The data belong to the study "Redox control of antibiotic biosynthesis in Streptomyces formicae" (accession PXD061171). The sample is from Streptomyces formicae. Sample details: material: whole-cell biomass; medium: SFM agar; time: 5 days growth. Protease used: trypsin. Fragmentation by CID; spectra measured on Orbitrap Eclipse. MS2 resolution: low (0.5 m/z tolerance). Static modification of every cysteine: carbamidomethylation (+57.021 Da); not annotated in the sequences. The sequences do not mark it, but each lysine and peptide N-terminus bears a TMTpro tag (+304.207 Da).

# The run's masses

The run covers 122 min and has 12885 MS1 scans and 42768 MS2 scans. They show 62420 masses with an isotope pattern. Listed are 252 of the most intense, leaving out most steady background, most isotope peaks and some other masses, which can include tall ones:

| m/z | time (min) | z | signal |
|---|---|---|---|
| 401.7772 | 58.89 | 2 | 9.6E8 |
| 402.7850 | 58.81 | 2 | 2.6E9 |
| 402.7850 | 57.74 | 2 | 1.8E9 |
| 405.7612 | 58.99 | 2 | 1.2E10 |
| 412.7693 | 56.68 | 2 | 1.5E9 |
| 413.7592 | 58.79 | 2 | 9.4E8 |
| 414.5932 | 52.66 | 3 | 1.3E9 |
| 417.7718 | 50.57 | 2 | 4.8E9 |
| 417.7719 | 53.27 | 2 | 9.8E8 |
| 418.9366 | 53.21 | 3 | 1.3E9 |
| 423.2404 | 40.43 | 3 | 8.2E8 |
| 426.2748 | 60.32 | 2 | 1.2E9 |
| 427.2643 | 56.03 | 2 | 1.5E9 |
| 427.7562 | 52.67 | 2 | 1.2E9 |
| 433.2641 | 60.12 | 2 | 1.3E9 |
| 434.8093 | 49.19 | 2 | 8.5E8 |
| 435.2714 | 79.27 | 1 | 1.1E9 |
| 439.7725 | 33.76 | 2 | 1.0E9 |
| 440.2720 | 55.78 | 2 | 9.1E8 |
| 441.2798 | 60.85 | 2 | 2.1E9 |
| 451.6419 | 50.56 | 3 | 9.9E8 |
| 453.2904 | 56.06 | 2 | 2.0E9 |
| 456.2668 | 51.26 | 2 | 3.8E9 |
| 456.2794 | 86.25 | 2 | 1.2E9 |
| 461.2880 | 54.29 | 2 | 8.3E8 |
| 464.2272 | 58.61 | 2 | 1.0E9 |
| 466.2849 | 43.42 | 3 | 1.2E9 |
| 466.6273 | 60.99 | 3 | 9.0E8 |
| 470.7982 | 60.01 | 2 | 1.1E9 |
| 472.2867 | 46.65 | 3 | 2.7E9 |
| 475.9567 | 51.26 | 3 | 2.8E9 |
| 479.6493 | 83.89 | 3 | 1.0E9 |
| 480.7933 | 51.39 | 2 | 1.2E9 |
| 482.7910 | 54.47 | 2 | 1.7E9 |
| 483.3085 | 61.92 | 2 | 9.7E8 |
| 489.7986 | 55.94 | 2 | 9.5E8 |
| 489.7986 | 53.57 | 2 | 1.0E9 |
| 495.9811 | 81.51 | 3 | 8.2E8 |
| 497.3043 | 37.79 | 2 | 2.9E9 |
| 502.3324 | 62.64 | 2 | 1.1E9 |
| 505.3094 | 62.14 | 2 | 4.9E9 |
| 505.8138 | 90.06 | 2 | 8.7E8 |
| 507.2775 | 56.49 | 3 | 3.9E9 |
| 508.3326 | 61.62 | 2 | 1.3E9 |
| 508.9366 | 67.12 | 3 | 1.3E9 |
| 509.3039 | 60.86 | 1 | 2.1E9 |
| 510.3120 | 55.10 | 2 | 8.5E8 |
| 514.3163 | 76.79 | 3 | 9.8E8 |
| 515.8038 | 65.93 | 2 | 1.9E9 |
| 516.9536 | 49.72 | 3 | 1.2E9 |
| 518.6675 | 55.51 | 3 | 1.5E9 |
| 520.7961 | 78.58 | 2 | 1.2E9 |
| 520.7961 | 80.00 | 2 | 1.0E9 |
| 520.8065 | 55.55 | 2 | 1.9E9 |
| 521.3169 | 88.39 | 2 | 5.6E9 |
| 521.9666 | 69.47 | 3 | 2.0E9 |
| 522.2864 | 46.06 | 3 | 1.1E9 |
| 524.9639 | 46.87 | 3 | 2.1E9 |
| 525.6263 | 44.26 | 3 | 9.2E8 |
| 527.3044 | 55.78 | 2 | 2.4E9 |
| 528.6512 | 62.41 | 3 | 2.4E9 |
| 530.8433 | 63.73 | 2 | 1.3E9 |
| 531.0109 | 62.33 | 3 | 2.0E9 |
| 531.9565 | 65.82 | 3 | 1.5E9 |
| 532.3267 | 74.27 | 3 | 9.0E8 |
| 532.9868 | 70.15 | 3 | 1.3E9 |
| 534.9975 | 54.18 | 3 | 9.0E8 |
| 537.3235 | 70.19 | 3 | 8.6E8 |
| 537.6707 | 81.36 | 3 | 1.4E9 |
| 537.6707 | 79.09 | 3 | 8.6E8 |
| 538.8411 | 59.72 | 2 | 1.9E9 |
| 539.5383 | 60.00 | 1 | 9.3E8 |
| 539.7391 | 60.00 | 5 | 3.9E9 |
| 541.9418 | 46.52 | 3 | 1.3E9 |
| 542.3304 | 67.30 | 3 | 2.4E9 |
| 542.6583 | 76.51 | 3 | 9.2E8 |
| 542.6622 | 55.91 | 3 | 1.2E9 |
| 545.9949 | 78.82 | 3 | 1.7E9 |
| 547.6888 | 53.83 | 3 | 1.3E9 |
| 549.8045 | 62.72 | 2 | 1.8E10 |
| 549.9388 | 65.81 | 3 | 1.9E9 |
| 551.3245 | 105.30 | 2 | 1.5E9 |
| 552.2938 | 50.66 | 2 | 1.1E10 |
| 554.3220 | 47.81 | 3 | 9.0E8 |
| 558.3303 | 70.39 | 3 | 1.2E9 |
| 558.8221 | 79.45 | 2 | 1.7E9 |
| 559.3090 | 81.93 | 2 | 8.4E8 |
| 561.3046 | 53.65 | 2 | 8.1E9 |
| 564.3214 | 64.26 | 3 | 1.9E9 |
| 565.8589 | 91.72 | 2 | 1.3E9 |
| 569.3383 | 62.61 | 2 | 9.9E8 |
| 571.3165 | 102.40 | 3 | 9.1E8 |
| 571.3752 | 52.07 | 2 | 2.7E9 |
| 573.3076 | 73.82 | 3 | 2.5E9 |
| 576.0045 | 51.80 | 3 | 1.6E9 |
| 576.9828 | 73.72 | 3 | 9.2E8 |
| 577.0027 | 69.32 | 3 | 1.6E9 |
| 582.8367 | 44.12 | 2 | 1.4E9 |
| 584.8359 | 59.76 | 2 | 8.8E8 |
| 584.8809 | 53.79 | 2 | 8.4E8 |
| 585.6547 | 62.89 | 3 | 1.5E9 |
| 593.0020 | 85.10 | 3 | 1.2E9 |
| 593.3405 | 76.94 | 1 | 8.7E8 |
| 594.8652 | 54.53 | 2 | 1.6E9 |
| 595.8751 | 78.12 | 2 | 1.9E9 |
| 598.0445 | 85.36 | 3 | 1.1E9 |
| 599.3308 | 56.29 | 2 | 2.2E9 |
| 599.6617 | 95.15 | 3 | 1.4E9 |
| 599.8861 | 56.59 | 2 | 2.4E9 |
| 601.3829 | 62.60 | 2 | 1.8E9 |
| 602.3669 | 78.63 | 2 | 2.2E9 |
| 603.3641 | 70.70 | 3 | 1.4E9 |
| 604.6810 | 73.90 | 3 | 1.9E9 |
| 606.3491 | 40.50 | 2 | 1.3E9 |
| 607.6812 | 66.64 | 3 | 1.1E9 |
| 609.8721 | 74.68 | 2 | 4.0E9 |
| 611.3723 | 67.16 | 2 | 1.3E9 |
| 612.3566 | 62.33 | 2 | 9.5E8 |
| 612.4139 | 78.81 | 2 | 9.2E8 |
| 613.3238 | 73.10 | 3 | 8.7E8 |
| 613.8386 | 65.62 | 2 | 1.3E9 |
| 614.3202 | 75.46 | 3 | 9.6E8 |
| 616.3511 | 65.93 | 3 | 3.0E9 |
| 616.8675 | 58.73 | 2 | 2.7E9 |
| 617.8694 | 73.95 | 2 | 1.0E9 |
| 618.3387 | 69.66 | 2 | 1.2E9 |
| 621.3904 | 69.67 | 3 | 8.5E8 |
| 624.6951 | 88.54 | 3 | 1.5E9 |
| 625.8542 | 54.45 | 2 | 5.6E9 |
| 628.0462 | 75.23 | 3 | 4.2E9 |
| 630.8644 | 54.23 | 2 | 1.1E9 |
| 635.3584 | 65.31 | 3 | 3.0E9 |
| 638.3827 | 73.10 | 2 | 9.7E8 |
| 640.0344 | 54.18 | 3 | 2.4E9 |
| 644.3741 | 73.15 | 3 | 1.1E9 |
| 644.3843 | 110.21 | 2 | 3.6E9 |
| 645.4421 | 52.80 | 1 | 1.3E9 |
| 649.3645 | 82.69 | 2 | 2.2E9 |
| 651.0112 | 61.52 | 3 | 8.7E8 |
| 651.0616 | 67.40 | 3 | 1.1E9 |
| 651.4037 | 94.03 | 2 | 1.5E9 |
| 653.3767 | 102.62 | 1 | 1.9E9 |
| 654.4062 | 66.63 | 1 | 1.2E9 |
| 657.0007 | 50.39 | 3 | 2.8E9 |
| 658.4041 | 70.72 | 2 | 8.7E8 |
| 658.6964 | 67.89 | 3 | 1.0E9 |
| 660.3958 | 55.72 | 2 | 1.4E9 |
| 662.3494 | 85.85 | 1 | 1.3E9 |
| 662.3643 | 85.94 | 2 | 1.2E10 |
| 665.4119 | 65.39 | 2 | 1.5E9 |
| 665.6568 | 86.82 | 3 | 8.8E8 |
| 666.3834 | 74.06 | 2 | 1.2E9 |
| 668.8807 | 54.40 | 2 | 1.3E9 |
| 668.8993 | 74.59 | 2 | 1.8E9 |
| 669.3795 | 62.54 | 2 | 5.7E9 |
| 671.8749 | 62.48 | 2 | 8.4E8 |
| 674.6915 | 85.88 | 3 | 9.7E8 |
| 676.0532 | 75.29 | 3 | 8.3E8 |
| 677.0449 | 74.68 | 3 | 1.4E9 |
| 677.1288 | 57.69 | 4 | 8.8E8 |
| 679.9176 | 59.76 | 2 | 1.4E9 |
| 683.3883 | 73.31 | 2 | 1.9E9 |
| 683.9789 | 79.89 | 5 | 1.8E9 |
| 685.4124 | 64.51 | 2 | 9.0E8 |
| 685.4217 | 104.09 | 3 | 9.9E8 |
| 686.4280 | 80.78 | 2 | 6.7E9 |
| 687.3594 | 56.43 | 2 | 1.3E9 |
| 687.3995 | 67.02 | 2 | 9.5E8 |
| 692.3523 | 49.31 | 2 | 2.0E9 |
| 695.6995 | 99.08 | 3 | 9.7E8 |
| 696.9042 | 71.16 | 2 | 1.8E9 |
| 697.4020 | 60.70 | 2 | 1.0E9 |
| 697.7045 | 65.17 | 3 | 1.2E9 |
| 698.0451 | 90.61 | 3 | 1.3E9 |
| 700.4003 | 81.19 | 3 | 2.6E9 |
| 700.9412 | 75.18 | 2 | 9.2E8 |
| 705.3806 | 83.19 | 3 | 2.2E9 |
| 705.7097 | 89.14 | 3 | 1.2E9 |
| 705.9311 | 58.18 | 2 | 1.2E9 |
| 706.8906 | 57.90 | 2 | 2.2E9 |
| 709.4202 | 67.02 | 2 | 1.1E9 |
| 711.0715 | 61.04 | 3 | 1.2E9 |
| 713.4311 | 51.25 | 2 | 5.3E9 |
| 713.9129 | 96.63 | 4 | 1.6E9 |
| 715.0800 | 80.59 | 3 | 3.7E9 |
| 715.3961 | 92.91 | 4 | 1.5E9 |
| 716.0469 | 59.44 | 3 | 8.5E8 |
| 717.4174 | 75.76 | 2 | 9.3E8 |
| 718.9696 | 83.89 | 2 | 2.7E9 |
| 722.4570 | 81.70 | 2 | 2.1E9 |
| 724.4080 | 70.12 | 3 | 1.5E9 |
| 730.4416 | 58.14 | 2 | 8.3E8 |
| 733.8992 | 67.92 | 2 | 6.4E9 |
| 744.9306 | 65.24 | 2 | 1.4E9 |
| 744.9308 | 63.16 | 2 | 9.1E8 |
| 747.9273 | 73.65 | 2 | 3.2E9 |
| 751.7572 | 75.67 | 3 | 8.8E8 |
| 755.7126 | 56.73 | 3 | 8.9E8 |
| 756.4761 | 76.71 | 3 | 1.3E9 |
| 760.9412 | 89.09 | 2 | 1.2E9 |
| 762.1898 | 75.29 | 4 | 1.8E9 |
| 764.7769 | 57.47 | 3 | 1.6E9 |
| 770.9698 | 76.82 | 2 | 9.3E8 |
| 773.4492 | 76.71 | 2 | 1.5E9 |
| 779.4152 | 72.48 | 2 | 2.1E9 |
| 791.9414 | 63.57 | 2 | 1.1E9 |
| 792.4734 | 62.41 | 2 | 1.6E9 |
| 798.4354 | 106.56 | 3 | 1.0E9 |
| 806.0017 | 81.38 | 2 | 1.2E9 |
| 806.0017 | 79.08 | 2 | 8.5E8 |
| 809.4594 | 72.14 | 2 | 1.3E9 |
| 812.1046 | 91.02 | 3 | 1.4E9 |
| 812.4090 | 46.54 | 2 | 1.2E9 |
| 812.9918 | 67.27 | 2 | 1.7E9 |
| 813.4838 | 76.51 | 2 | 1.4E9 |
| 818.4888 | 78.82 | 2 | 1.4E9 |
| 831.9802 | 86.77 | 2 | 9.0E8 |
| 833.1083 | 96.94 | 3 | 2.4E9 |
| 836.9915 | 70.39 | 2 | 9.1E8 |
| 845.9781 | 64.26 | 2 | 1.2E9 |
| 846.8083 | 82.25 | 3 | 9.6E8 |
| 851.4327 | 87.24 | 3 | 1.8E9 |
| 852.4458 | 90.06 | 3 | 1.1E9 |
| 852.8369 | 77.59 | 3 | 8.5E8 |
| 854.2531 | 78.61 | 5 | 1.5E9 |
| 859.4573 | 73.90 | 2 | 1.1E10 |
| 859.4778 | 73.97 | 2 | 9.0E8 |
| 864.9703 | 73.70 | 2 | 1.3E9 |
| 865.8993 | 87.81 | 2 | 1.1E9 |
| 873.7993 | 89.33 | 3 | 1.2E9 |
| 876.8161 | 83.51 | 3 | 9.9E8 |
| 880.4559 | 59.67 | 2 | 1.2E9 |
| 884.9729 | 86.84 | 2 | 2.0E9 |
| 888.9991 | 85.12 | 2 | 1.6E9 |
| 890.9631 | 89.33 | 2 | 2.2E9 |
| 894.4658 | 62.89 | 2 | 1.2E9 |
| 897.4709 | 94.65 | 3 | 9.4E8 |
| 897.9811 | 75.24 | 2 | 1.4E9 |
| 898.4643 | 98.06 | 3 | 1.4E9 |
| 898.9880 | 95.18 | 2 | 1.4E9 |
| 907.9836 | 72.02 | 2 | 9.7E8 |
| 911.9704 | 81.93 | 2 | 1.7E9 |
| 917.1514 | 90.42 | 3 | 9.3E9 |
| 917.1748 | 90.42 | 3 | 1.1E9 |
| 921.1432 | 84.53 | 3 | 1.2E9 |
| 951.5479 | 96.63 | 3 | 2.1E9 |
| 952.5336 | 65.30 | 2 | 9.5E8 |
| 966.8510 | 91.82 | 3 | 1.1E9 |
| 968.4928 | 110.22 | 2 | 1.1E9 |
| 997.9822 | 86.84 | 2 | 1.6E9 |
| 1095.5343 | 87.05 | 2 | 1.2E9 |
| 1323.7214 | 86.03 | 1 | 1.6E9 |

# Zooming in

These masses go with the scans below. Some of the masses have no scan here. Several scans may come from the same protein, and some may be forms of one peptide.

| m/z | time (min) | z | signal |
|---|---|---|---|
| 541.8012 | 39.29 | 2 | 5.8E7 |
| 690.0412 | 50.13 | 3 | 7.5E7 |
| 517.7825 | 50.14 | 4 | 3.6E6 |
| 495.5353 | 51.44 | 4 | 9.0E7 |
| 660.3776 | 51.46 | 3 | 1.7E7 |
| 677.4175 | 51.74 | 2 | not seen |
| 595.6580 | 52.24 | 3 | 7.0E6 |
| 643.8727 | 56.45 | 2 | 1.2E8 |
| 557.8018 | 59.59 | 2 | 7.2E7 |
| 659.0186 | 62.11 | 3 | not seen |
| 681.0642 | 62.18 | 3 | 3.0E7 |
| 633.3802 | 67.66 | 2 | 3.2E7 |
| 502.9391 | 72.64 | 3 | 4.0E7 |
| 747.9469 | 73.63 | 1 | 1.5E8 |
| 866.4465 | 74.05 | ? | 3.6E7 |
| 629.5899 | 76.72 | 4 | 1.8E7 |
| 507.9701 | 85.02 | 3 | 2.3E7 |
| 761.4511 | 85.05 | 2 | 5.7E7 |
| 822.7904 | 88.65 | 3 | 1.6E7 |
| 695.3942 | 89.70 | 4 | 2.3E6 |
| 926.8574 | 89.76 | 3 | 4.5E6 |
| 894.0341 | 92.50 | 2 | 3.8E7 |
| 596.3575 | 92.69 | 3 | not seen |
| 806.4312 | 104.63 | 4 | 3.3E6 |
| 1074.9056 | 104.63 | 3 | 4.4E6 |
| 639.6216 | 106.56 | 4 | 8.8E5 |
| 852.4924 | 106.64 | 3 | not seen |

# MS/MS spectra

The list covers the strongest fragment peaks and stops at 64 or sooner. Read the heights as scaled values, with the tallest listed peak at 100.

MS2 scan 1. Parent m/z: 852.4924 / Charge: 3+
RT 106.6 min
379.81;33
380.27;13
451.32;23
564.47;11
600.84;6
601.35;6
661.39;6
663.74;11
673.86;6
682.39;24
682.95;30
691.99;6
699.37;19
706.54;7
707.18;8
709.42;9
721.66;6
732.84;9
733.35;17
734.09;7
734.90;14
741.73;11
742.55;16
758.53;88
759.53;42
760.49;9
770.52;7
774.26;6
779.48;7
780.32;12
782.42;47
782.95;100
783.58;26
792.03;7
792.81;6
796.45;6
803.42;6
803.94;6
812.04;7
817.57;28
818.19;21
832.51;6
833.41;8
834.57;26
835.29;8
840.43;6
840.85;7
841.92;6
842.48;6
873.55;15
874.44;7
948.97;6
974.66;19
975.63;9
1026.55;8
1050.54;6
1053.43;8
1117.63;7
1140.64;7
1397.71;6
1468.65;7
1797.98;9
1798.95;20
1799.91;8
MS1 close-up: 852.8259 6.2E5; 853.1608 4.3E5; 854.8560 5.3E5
Assigned peaks: 379.81: y4++, 451.32: y1, 564.47: y2, 600.84: b9-H2O++, 661.39: y3, 682.39: b10-H2O++, 732.84: b11-H2O++, 758.53: y4, 759.53: y4 M+1, 782.42: b12-H2O++, 873.55: y5, 874.44: y5 M+1, 974.66: y6, 1053.43: b17++, 1117.63: b8, 1797.98: b14
Suggested sequence: AMVVVLEATYTVTDPPLK
Confidence: 90%
Could also be: none

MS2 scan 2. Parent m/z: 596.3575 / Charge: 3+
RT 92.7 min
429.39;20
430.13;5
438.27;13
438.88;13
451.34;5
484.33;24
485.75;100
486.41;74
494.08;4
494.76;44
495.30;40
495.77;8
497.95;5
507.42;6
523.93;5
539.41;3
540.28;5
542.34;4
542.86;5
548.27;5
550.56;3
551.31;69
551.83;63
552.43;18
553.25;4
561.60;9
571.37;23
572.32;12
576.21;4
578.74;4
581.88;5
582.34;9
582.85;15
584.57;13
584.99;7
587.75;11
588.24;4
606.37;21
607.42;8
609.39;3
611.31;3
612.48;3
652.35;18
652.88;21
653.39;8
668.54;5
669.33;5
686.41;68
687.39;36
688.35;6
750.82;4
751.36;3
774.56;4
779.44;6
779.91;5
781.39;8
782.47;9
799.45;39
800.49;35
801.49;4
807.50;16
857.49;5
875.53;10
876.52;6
Assigned peaks: 484.33: y4, 494.76: b7++, 551.31: b8++, 571.37: y5, 582.34: y11-H2O++, 606.37: b3, 607.42: b3 M+1, 652.35: b10++, 686.41: y6, 687.39: y6 M+1, 774.56: b5, 782.47: y7-NH3, 799.45: y7, 857.49: b6-H2O, 875.53: b6, 876.52: b6 M+1
Suggested sequence: TSLPATLLDSPVLR
Confidence: 99%
Could also be: none

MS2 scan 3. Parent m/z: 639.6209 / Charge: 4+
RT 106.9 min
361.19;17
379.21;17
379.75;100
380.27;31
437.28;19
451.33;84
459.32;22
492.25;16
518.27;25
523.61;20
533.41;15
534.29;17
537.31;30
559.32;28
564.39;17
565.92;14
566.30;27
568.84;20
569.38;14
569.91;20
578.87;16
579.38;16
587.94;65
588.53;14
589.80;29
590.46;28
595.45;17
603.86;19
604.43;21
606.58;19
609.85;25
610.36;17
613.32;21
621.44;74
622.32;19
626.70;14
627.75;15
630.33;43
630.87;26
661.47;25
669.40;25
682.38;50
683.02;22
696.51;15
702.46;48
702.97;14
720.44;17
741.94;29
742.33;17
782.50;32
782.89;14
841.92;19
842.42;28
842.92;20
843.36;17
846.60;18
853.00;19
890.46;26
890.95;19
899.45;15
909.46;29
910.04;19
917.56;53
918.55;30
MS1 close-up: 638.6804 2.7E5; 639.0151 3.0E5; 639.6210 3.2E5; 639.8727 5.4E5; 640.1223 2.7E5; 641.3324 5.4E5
The same neutral mass as scan 1, in a different charge state and at about the same time. Recurring here: scan 1's y1, y2, y3 and y4++.
Assigned peaks: 379.75: y4++, 451.33: y1, 564.39: y2, 587.94: y8++, 609.85: b9++, 661.47: y3, 669.40: y9++, 682.38: b10-H2O++, 741.94: b11++, 782.50: b12-H2O++, 899.45: b14++ or b6-H2O, 917.56: b6, 918.55: b6 M+1
Suggested sequence: AMVVVLEATYTVTDPPLK
Confidence: 99%
Could also be: none

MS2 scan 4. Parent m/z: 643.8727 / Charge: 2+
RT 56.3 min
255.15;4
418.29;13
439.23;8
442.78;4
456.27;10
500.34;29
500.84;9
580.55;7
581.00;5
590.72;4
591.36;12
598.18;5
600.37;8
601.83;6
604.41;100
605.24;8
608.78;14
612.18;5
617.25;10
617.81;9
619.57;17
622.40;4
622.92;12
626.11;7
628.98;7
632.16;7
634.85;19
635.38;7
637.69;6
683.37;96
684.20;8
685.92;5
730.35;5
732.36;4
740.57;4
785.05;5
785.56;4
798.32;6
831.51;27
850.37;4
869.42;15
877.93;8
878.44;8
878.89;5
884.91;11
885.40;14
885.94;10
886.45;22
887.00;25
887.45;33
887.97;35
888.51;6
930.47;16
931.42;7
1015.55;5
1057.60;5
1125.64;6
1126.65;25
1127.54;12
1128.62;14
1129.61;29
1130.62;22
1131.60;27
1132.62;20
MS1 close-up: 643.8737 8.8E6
Assigned peaks: 255.15: y2-NH3, 418.29: b1, 439.23: y4-NH3, 456.27: y4, 604.41: b3, 605.24: b3 M+1, 634.85: p-H2O++, 683.37: y7, 684.20: y7 M+1, 732.36: b5, 798.32: y8, 831.51: b6, 869.42: y9, 1015.55: b8
Suggested sequence: LADAGVPSPR
Confidence: 99%
Could also be: none

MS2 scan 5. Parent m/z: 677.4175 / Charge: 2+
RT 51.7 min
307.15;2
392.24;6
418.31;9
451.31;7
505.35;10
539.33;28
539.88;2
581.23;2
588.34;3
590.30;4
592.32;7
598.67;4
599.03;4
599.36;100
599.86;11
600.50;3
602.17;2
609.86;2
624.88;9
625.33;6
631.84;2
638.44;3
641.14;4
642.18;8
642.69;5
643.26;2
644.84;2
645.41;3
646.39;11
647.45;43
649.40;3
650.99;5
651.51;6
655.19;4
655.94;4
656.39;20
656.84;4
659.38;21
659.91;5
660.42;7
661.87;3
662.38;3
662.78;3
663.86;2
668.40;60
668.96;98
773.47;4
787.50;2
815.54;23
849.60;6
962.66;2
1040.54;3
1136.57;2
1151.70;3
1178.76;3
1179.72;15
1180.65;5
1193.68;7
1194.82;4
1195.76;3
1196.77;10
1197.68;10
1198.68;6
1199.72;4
Assigned peaks: 392.24: b1, 505.35: b2, 539.33: y5, 659.38: b4, 668.40: p-H2O++, 787.50: a5, 815.54: b5, 849.60: y8, 962.66: y9, 1151.70: a9, 1179.72: b9, 1180.65: b9 M+1
Suggested sequence: SLPGRPPGIR
Confidence: 98%
Could also be: none

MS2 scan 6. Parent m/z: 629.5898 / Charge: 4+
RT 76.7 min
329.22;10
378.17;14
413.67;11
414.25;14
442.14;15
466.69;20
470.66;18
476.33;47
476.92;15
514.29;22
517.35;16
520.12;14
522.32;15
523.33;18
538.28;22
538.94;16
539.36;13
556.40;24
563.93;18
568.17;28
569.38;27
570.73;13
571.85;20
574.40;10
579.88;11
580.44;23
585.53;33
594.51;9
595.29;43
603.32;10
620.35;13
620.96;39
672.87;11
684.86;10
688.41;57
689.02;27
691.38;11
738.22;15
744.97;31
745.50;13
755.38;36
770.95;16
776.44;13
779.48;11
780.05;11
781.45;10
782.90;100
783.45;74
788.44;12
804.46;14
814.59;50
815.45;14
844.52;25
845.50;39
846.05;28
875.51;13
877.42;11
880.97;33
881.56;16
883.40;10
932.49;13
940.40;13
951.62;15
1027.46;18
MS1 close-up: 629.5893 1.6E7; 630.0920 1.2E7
Assigned peaks: 476.33: b6++, 514.29: y10++, 517.35: b2, 538.28: y4, 570.73: y11++, 574.40: b8++, 595.29: y5, 684.86: y13++, 688.41: b10++, 744.97: b11++, 755.38: y6, 782.90: y15++, 788.44: b12++, 814.59: b5, 815.45: b5 M+1, 845.50: b14++, 880.97: b15++, 883.40: y8, 940.40: y9, 951.62: b6 or y18++, 1027.46: y10
Suggested sequence: LVPSIHPVLDISGGACGPHER
Confidence: 99%
Could also be: none

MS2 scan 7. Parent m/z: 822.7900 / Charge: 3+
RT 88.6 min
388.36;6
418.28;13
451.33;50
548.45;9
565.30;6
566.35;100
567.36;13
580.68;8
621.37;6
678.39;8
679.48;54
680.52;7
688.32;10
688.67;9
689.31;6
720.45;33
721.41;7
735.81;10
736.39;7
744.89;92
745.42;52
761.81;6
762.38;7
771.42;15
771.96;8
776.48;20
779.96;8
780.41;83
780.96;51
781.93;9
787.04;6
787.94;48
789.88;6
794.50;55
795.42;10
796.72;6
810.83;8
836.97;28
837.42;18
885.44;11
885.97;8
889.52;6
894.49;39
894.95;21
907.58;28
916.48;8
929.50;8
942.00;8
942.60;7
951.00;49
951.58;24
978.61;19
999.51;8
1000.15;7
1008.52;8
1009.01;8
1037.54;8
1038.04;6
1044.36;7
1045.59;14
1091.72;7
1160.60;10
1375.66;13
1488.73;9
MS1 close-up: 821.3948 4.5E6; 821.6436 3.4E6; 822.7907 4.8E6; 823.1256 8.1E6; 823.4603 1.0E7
Assigned peaks: 418.28: b1, 451.33: y1, 548.45: y2-H2O, 566.35: y2, 567.36: y2 M+1, 679.48: y3, 680.52: y3 M+1, 688.32: b10++, 720.45: b4, 721.41: b4 M+1, 735.81: b11-H2O++, 744.89: b11++, 771.42: b12-H2O++, 776.48: y4-H2O, 780.41: b12++, 794.50: y4, 795.42: y4 M+1, 836.97: b13++, 885.44: b14-H2O++, 889.52: y5-H2O, 894.49: b14++, 907.58: y5, 942.00: b15-H2O++, 951.00: b15++, 978.61: y6, 999.51: b16-H2O++, 1008.52: b16++, 1045.59: b7, 1091.72: y7, 1160.60: b8, 1375.66: b10, 1488.73: b11
Suggested sequence: LSNTPDLDSQLALDLDK
Confidence: 99%
Could also be: none

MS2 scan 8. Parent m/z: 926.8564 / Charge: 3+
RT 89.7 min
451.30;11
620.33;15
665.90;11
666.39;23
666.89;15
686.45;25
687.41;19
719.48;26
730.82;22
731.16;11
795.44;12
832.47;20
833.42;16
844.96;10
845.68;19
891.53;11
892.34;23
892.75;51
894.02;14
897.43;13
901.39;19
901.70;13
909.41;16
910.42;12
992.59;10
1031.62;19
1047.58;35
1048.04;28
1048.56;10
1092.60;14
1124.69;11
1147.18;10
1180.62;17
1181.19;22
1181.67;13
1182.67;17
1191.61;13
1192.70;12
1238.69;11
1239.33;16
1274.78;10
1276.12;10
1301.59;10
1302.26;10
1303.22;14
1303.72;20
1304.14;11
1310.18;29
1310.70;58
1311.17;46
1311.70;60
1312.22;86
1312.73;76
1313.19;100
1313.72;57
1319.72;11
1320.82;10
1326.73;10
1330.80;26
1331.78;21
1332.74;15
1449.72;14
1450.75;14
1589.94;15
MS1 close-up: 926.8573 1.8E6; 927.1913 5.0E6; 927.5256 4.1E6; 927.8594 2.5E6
Assigned peaks: 620.33: b3, 666.39: y9++, 686.45: y6, 719.48: b4, 730.82: y10++, 795.44: y11++, 832.47: b5, 844.96: y12++, 894.02: y13++, 992.59: b6, 1180.62: y18++, 1238.69: b17++, 1303.22: b18++, 1319.72: b9, 1320.82: b9 M+1, 1330.80: y9, 1331.78: y9 M+1
Suggested sequence: DLSVICVVEEPKDVVAIER
Confidence: 99%
Could also be: none

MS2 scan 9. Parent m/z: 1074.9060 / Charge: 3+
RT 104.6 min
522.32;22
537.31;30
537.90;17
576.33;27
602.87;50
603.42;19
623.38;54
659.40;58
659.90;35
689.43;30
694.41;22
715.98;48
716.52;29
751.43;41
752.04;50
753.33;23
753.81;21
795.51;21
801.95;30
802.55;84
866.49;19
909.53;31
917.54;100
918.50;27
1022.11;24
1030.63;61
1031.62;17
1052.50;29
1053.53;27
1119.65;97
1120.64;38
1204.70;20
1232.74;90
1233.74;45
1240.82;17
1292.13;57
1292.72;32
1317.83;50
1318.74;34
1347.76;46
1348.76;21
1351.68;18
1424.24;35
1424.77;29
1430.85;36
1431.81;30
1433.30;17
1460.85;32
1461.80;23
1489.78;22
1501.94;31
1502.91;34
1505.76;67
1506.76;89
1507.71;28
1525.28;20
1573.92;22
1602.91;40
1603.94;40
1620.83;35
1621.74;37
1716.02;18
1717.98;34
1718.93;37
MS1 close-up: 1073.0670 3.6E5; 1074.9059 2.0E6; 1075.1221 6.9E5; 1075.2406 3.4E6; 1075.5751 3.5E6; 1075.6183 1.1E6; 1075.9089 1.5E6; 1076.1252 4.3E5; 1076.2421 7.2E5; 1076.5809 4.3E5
Assigned peaks: 522.32: y4, 576.33: a3, 623.38: y5, 694.41: y6, 753.33: y14++, 795.51: y7, 801.95: y15-H2O++ or b13++, 866.49: y8, 1052.50: y10, 1204.70: b9, 1317.83: b10, 1318.74: b10 M+1, 1351.68: b24++, 1430.85: b11, 1431.81: b11 M+1, 1501.94: b12, 1502.91: b12 M+1, 1505.76: y14, 1525.28: b27++, 1602.91: b13, 1603.94: b13 M+1, 1620.83: y15, 1621.74: y15 M+1, 1717.98: b14, 1718.93: b14 M+1
Suggested sequence: LADGTVTELILATDPNLEGEATATYLAR
Confidence: 90%
Could also be: none

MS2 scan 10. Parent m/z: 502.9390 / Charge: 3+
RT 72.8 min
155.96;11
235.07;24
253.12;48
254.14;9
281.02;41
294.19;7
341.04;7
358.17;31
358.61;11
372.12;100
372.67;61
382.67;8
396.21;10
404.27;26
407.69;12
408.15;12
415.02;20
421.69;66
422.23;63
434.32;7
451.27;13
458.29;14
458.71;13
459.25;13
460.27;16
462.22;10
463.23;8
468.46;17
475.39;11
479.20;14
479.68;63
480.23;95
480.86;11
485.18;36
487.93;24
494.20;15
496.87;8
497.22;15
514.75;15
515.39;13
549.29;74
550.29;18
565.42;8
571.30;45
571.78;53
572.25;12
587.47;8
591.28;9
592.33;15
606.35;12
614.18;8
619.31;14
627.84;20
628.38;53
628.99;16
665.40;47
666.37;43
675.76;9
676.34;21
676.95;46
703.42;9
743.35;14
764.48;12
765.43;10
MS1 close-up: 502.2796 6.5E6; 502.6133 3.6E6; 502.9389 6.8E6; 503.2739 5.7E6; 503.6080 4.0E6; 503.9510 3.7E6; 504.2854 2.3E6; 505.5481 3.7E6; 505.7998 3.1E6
Assigned peaks: 155.96: y1, 253.12: y2, 372.12: b4++, 382.67: y6++, 421.69: b5++, 434.32: b1, 451.27: y7++, 479.20: y4, 480.23: y8++, 497.22: p-H2O+++, 514.75: b6++, 549.29: b2, 550.29: b2 M+1, 571.78: b7++, 606.35: b3, 627.84: b8++, 665.40: y5, 676.34: b9++, 743.35: b4, 764.48: y6
Suggested sequence: EDGHVWLLPH
Confidence: 99%
Could also be: none

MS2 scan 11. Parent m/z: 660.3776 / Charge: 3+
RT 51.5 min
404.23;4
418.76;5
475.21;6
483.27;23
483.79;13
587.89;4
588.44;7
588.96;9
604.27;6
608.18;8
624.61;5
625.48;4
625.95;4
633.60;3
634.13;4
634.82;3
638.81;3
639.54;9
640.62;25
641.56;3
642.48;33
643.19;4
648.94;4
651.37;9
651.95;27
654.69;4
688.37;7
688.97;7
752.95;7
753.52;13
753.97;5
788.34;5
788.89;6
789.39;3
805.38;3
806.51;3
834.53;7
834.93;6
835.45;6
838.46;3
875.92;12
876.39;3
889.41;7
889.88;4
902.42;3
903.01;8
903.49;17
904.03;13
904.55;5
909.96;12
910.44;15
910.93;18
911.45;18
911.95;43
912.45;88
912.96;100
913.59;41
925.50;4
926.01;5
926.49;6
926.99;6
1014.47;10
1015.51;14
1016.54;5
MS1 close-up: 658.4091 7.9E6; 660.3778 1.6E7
Assigned peaks: 404.23: b1, 475.21: y3, 483.27: b3++, 604.27: y4, 903.49: b10++, 1014.47: y8
Suggested sequence: VKEPIAEEYHR
Confidence: 90%
Could also be: none

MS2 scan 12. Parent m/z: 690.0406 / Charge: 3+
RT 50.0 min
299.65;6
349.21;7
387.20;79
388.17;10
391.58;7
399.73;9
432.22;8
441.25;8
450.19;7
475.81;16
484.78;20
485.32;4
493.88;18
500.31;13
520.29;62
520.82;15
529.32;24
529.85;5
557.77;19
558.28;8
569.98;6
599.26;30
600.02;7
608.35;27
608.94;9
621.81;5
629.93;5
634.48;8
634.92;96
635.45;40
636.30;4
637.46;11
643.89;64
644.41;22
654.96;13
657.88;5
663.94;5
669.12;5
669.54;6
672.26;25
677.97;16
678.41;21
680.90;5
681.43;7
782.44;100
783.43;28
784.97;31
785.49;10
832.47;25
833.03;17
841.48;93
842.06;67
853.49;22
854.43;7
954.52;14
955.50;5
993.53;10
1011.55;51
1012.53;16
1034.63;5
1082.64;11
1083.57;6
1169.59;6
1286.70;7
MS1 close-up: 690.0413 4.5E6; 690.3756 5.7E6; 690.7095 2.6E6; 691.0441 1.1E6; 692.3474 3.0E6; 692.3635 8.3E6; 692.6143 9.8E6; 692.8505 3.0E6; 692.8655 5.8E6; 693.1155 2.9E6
Assigned peaks: 299.65: b3++, 349.21: b4++, 387.20: y3, 388.17: y3 M+1, 399.73: b5++, 450.19: b6++, 493.88: b7++, 500.31: y4, 529.32: b8++, 557.77: b9++, 599.26: b10-H2O++, 608.35: b10++, 634.92: b11-H2O++, 643.89: b11++, 669.54: a4, 782.44: y7, 783.43: y7 M+1, 784.97: b14++, 841.48: b15++, 853.49: y8, 854.43: y8 M+1, 954.52: y9, 955.50: y9 M+1, 993.53: y10-H2O, 1011.55: y10, 1012.53: y10 M+1, 1082.64: y11, 1083.57: y11 M+1, 1169.59: y12, 1286.70: b11
Suggested sequence: VHGVTTSAGTAPNAIPDR
Confidence: 99%
Could also be: none

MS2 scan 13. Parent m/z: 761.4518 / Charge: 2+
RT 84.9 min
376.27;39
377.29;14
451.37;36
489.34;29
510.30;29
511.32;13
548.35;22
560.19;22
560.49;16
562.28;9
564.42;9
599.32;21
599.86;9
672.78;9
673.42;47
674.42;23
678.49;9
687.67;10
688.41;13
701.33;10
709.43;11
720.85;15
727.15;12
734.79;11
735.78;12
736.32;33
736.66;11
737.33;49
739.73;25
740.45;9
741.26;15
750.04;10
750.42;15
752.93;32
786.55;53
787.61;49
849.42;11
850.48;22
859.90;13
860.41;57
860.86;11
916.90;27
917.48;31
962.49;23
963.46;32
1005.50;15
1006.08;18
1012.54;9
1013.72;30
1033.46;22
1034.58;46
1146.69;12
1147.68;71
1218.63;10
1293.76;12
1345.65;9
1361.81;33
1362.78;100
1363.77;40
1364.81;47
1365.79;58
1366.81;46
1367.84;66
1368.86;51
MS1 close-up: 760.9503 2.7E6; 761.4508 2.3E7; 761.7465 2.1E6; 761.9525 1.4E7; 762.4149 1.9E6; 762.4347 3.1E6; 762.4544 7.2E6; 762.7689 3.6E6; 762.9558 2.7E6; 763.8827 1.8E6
Assigned peaks: 376.27: b1, 377.29: b1 M+1, 489.34: b2, 510.30: y4, 511.32: y4 M+1, 560.49: b3, 673.42: b4, 674.42: b4 M+1, 736.32: y6, 752.93: p-H2O++, 786.55: b5, 849.42: y7, 962.49: y8, 1012.54: b7, 1033.46: y9, 1146.69: y10
Suggested sequence: ALALLPEYTAR
Confidence: 99%
Could also be: none

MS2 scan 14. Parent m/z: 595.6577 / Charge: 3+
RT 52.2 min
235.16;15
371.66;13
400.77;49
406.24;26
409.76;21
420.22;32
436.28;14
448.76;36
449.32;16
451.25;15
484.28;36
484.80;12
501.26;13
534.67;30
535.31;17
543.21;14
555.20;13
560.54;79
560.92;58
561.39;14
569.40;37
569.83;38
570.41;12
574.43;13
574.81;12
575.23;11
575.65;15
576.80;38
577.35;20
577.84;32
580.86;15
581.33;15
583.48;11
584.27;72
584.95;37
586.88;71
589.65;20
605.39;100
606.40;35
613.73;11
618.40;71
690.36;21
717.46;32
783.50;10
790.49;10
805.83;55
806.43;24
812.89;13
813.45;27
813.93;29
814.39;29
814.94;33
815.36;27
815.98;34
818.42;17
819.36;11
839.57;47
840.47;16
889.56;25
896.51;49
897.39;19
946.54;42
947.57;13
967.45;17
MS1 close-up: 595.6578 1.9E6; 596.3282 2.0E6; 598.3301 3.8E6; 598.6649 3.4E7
Assigned peaks: 406.24: b1, 420.22: y7++, 448.76: y8++, 484.28: y9++, 584.27: y11++, 589.65: p-H2O+++, 605.39: y5, 606.40: y5 M+1, 618.40: b3, 690.36: y13++, 717.46: b4, 790.49: a5, 805.83: b13++, 818.42: b5, 819.36: b5 M+1, 839.57: y7, 840.47: y7 M+1, 889.56: b6, 896.51: y8, 897.39: y8 M+1, 946.54: b7, 947.57: b7 M+1
Suggested sequence: TPDVTAGPHPYAVR
Confidence: 99%
Could also be: none

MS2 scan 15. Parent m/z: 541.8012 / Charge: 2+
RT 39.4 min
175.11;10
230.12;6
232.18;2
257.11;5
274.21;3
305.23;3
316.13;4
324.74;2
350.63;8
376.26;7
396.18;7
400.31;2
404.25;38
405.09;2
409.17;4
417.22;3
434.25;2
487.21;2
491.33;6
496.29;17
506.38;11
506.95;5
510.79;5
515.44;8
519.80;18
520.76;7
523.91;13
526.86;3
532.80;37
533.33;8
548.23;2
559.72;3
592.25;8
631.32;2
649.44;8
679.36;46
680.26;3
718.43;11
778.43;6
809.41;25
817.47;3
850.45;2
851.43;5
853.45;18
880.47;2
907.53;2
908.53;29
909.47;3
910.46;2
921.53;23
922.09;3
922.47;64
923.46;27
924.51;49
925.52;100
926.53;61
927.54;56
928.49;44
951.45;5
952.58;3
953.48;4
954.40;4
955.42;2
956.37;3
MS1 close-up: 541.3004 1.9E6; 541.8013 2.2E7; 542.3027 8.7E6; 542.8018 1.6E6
Assigned peaks: 175.11: y1, 257.11: y2-NH3, 274.21: y2, 376.26: a1, 404.25: b1, 405.09: b1 M+1, 417.22: y3-NH3, 434.25: y3, 491.33: b2, 532.80: p-H2O++, 592.25: y5, 631.32: b4-H2O, 649.44: b4, 679.36: y6, 680.26: y6 M+1, 809.41: b5, 880.47: a6, 908.53: b6, 909.47: b6 M+1
Suggested sequence: VSGTCVR
Confidence: 95%
Could also be: none

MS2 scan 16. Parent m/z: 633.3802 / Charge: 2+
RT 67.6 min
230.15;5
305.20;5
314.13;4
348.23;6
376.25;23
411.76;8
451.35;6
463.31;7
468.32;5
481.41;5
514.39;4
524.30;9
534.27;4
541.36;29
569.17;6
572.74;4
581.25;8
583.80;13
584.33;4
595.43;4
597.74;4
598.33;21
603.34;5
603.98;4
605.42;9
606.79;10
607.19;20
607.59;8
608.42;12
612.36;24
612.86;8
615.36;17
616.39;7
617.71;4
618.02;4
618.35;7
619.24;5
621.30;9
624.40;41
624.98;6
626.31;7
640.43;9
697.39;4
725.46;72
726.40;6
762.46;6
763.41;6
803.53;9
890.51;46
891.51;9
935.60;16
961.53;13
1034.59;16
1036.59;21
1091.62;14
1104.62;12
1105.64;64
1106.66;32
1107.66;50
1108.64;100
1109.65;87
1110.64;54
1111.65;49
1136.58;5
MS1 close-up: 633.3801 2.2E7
Assigned peaks: 314.13: y3-NH3, 348.23: a1, 376.25: b1, 463.31: b2, 524.30: y5-NH3, 541.36: y5, 598.33: a3, 624.40: p-H2O++, 626.31: b3, 640.43: y6, 697.39: a4, 725.46: b4, 726.40: b4 M+1, 803.53: y7, 890.51: y8, 891.51: y8 M+1, 935.60: b6, 1034.59: b7, 1091.62: b8
Suggested sequence: ASYVPLVGR
Confidence: 99%
Could also be: none

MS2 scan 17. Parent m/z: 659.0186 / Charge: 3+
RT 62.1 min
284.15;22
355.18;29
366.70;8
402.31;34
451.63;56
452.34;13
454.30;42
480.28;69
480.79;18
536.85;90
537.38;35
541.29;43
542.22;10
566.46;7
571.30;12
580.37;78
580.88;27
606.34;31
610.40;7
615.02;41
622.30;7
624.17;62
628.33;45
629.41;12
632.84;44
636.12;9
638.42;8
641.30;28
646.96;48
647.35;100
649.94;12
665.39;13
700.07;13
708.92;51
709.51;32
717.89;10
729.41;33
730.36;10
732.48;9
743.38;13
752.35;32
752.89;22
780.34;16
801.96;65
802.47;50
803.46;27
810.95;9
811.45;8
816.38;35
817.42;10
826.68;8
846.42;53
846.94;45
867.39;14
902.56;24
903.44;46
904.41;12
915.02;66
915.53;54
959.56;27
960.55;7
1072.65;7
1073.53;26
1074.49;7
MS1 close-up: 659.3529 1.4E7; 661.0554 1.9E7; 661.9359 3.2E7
Assigned peaks: 284.15: y2, 355.18: y3, 452.34: y9++, 454.30: y4, 536.85: b8++, 541.29: y5, 542.22: y5 M+1, 571.30: b9-H2O++, 580.37: b9++, 610.40: y6-H2O, 615.02: b10-H2O++, 622.30: y13++, 624.17: b10++, 628.33: y6, 629.41: y6 M+1, 665.39: b11-H2O++, 708.92: b12-H2O++, 717.89: b12++, 729.41: y7, 730.36: y7 M+1, 732.48: b4, 801.96: b14-H2O++, 810.95: b14++, 816.38: y8, 817.42: y8 M+1, 846.42: b15++, 902.56: b6, 903.44: y9, 904.41: y9 M+1, 915.02: b16++, 959.56: b7, 960.55: b7 M+1, 1072.65: b8, 1073.53: y11, 1074.49: y11 M+1
Suggested sequence: EIGQAVGLSSTSSVAHQ
Confidence: 99%
Could also be: none

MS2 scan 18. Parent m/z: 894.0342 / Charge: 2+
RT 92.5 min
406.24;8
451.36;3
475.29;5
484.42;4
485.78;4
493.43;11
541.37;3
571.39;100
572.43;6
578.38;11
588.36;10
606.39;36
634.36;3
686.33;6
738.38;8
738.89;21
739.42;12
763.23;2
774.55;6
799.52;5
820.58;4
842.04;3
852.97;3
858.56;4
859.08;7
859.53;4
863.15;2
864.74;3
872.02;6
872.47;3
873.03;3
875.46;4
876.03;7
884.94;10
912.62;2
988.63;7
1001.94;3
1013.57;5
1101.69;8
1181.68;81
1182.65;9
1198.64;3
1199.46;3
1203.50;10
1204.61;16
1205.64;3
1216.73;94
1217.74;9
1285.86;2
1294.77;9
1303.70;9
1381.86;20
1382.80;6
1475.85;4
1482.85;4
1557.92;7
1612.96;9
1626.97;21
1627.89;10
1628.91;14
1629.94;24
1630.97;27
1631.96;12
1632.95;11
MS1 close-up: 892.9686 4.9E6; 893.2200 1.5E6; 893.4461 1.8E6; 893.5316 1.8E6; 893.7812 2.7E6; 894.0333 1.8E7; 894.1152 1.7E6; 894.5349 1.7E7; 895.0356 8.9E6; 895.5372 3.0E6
Same neutral mass as scan 2, in a different charge state and at about the same time. Shared peaks include scan 2's b3, b5, b6, y4, y5, y6 and y7.
Assigned peaks: 406.24: b1, 475.29: b2-H2O, 484.42: y4, 493.43: b2, 571.39: y5, 572.43: y5 M+1, 578.38: a3, 588.36: b3-H2O, 606.39: b3, 686.33: y6, 774.55: b5, 799.52: y7, 875.46: b6, 884.94: p-H2O++, 912.62: y8, 988.63: b7, 1013.57: y9, 1101.69: b8, 1181.68: y11, 1182.65: y11 M+1, 1198.64: b9-H2O, 1216.73: b9, 1217.74: b9 M+1, 1285.86: b10-H2O, 1294.77: y12, 1303.70: b10, 1381.86: y13, 1482.85: b12-NH3, 1612.96: b13
Suggested sequence: TSLPATLLDSPVLR
Confidence: 99%
Could also be: none

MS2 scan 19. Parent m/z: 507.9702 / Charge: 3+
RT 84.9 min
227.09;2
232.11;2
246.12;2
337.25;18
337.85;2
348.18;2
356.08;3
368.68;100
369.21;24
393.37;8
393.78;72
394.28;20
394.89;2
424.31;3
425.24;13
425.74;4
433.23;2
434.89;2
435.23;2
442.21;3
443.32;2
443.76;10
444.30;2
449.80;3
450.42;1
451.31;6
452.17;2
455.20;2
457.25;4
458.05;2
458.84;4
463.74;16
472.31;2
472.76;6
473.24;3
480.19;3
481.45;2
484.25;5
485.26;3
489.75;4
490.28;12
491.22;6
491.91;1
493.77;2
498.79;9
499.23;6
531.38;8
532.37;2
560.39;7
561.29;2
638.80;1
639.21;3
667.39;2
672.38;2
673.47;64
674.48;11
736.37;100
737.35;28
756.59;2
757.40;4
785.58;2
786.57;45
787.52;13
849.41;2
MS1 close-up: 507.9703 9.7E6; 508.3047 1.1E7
The same neutral mass as scan 13, in a different charge state and at about the same time. The peaks in common include scan 13's b3, b4, b5, y6 and y7.
Assigned peaks: 337.25: b4++, 368.68: y6++, 393.78: b5++, 425.24: y7++, 560.39: b3, 561.29: b3 M+1, 673.47: b4, 736.37: y6, 737.35: y6 M+1, 786.57: b5, 787.52: b5 M+1, 849.41: y7
Suggested sequence: ALALLPEYTAR
Confidence: 99%
Could also be: none

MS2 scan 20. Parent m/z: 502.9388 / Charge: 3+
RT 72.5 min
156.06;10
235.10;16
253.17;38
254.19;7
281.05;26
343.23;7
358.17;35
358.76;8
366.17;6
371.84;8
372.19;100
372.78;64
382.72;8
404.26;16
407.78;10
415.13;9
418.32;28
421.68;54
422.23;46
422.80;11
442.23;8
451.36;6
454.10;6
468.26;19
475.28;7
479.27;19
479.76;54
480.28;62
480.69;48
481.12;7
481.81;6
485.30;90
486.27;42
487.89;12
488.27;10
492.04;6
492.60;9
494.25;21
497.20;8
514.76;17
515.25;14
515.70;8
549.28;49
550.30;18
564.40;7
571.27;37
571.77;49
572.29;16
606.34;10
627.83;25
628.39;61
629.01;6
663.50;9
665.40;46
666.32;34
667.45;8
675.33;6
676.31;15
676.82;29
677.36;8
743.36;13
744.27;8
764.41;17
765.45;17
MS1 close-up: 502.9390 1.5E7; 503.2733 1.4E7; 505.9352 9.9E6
Same precursor as scan 10 and at about the same time. Shared peaks include scan 10's y1, y2, y4, y5, y6, y6++, y7++ and y8++.
Assigned peaks: 156.06: y1, 235.10: y2-H2O, 253.17: y2, 366.17: y3, 372.19: b4++, 382.72: y6++, 421.68: b5++, 451.36: y7++, 479.27: y4, 479.76: y8++, 497.20: p-H2O+++, 514.76: b6++, 549.28: b2, 550.30: b2 M+1, 571.77: b7++, 606.34: b3, 627.83: b8++, 665.40: y5, 676.31: b9++, 743.36: b4, 744.27: b4 M+1, 764.41: y6
Suggested sequence: EDGHVWLLPH
Confidence: 99%
Could also be: none

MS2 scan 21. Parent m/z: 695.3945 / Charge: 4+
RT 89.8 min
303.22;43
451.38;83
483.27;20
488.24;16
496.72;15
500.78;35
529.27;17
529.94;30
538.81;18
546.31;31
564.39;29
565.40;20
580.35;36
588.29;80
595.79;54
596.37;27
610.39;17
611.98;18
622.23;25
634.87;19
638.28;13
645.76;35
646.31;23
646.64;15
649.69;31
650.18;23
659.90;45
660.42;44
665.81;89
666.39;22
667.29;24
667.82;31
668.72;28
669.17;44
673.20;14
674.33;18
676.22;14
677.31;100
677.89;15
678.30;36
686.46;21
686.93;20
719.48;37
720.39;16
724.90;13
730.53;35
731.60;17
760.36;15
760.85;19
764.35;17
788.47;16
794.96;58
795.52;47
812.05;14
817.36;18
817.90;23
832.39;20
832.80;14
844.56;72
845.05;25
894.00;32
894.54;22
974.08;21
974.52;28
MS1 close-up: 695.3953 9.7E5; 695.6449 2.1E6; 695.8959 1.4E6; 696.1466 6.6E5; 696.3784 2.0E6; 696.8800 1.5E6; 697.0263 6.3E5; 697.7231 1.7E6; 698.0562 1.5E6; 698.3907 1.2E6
Same neutral mass as scan 8, at another charge and at about the same time. The peaks in common include that scan's b4, b5, y6, y10++, y11++, y12++ and y13++.
Assigned peaks: 488.24: y4, 660.42: b9++, 665.81: y9++, 686.46: y6, 719.48: b4, 720.39: b4 M+1, 724.90: b10++, 730.53: y10++, 794.96: y11++, 832.39: b5, 844.56: y12++, 894.00: y13++, 974.08: y14++
Suggested sequence: DLSVICVVEEPKDVVAIER
Confidence: 99%
Could also be: none

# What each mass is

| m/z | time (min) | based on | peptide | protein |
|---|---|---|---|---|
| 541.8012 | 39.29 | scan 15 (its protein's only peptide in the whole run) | VSGTCVR | asd (rests on one peptide) |
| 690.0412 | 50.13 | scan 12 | VHGVTTSAGTAPNAIPDR | Peptidase M20 domain-containing protein 2 (A0A291Q9G8) |
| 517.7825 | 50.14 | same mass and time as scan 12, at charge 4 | VHGVTTSAGTAPNAIPDR | Peptidase M20 domain-containing protein 2 (A0A291Q9G8) |
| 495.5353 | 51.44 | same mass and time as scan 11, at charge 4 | VKEPIAEEYHR | Alanine dehydrogenase (A0A291Q4N1) |
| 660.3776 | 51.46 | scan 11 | VKEPIAEEYHR | Alanine dehydrogenase (A0A291Q4N1) |
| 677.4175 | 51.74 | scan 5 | SLPGRPPGIR | lexA |
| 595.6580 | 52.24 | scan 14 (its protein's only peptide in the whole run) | TPDVTAGPHPYAVR | Hydrolase (A0A291QN98) (rests on one peptide) |
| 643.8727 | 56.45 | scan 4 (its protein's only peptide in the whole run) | LADAGVPSPR | prmC (rests on one peptide) |
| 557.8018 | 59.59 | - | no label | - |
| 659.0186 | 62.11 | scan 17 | EIGQAVGLSSTSSVAHQ | lexA |
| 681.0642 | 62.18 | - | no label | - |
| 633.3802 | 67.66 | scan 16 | ASYVPLVGR | lexA |
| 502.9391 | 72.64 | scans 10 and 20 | EDGHVWLLPH | lexA |
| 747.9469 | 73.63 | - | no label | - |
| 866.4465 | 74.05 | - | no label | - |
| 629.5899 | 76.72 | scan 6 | LVPSIHPVLDISGGACGPHER | Peptidase M20 domain-containing protein 2 (A0A291Q9G8) |
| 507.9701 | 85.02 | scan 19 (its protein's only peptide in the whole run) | ALALLPEYTAR | Enoyl-CoA hydratase (A0A291QIL3) (rests on one peptide) |
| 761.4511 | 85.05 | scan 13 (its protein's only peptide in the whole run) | ALALLPEYTAR | Enoyl-CoA hydratase (A0A291QIL3) (rests on one peptide) |
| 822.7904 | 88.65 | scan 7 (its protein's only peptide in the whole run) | LSNTPDLDSQLALDLDK | RNA polymerase sigma factor (A0A291Q7G3) (rests on one peptide) |
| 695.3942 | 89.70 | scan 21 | DLSVICVVEEPKDVVAIER | recR |
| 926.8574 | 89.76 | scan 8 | DLSVICVVEEPKDVVAIER | recR |
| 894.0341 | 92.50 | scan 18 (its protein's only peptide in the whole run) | TSLPATLLDSPVLR | Siderophore synthetase superfamily, group A, Siderophore synthetase large component, acetyltransferase (A0A291QHM7) (rests on one peptide) |
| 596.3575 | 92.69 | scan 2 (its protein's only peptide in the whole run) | TSLPATLLDSPVLR | Siderophore synthetase superfamily, group A, Siderophore synthetase large component, acetyltransferase (A0A291QHM7) (rests on one peptide) |
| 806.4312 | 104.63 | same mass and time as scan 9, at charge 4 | LADGTVTELILATDPNLEGEATATYLAR | recR |
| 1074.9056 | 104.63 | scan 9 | LADGTVTELILATDPNLEGEATATYLAR | recR |
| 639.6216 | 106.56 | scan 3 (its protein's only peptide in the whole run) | AMVVVLEATYTVTDPPLK | YggT family protein (A0ABY3WSC2) (rests on one peptide) |
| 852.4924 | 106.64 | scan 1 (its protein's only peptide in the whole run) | AMVVVLEATYTVTDPPLK | YggT family protein (A0ABY3WSC2) (rests on one peptide) |

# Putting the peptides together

- Scans 5, 10, 16, 17 and 20: 4 peptides of LexA repressor (lexA, A0ABY3WJ14). These scans cover residues 42-51, 83-99, 140-148 and 228-237 of its 262 residues.
- Scans 6 and 12: 2 peptides of Peptidase M20 domain-containing protein 2 (KY5_3422c, A0A291Q9G8). These scans cover residues 220-237 and 325-345 of its 386 residues.
- Scans 8, 9 and 21: 2 peptides of Recombination protein RecR (recR, A0A291QCF3). These scans cover residues 77-95 and 130-157 of its 199 residues.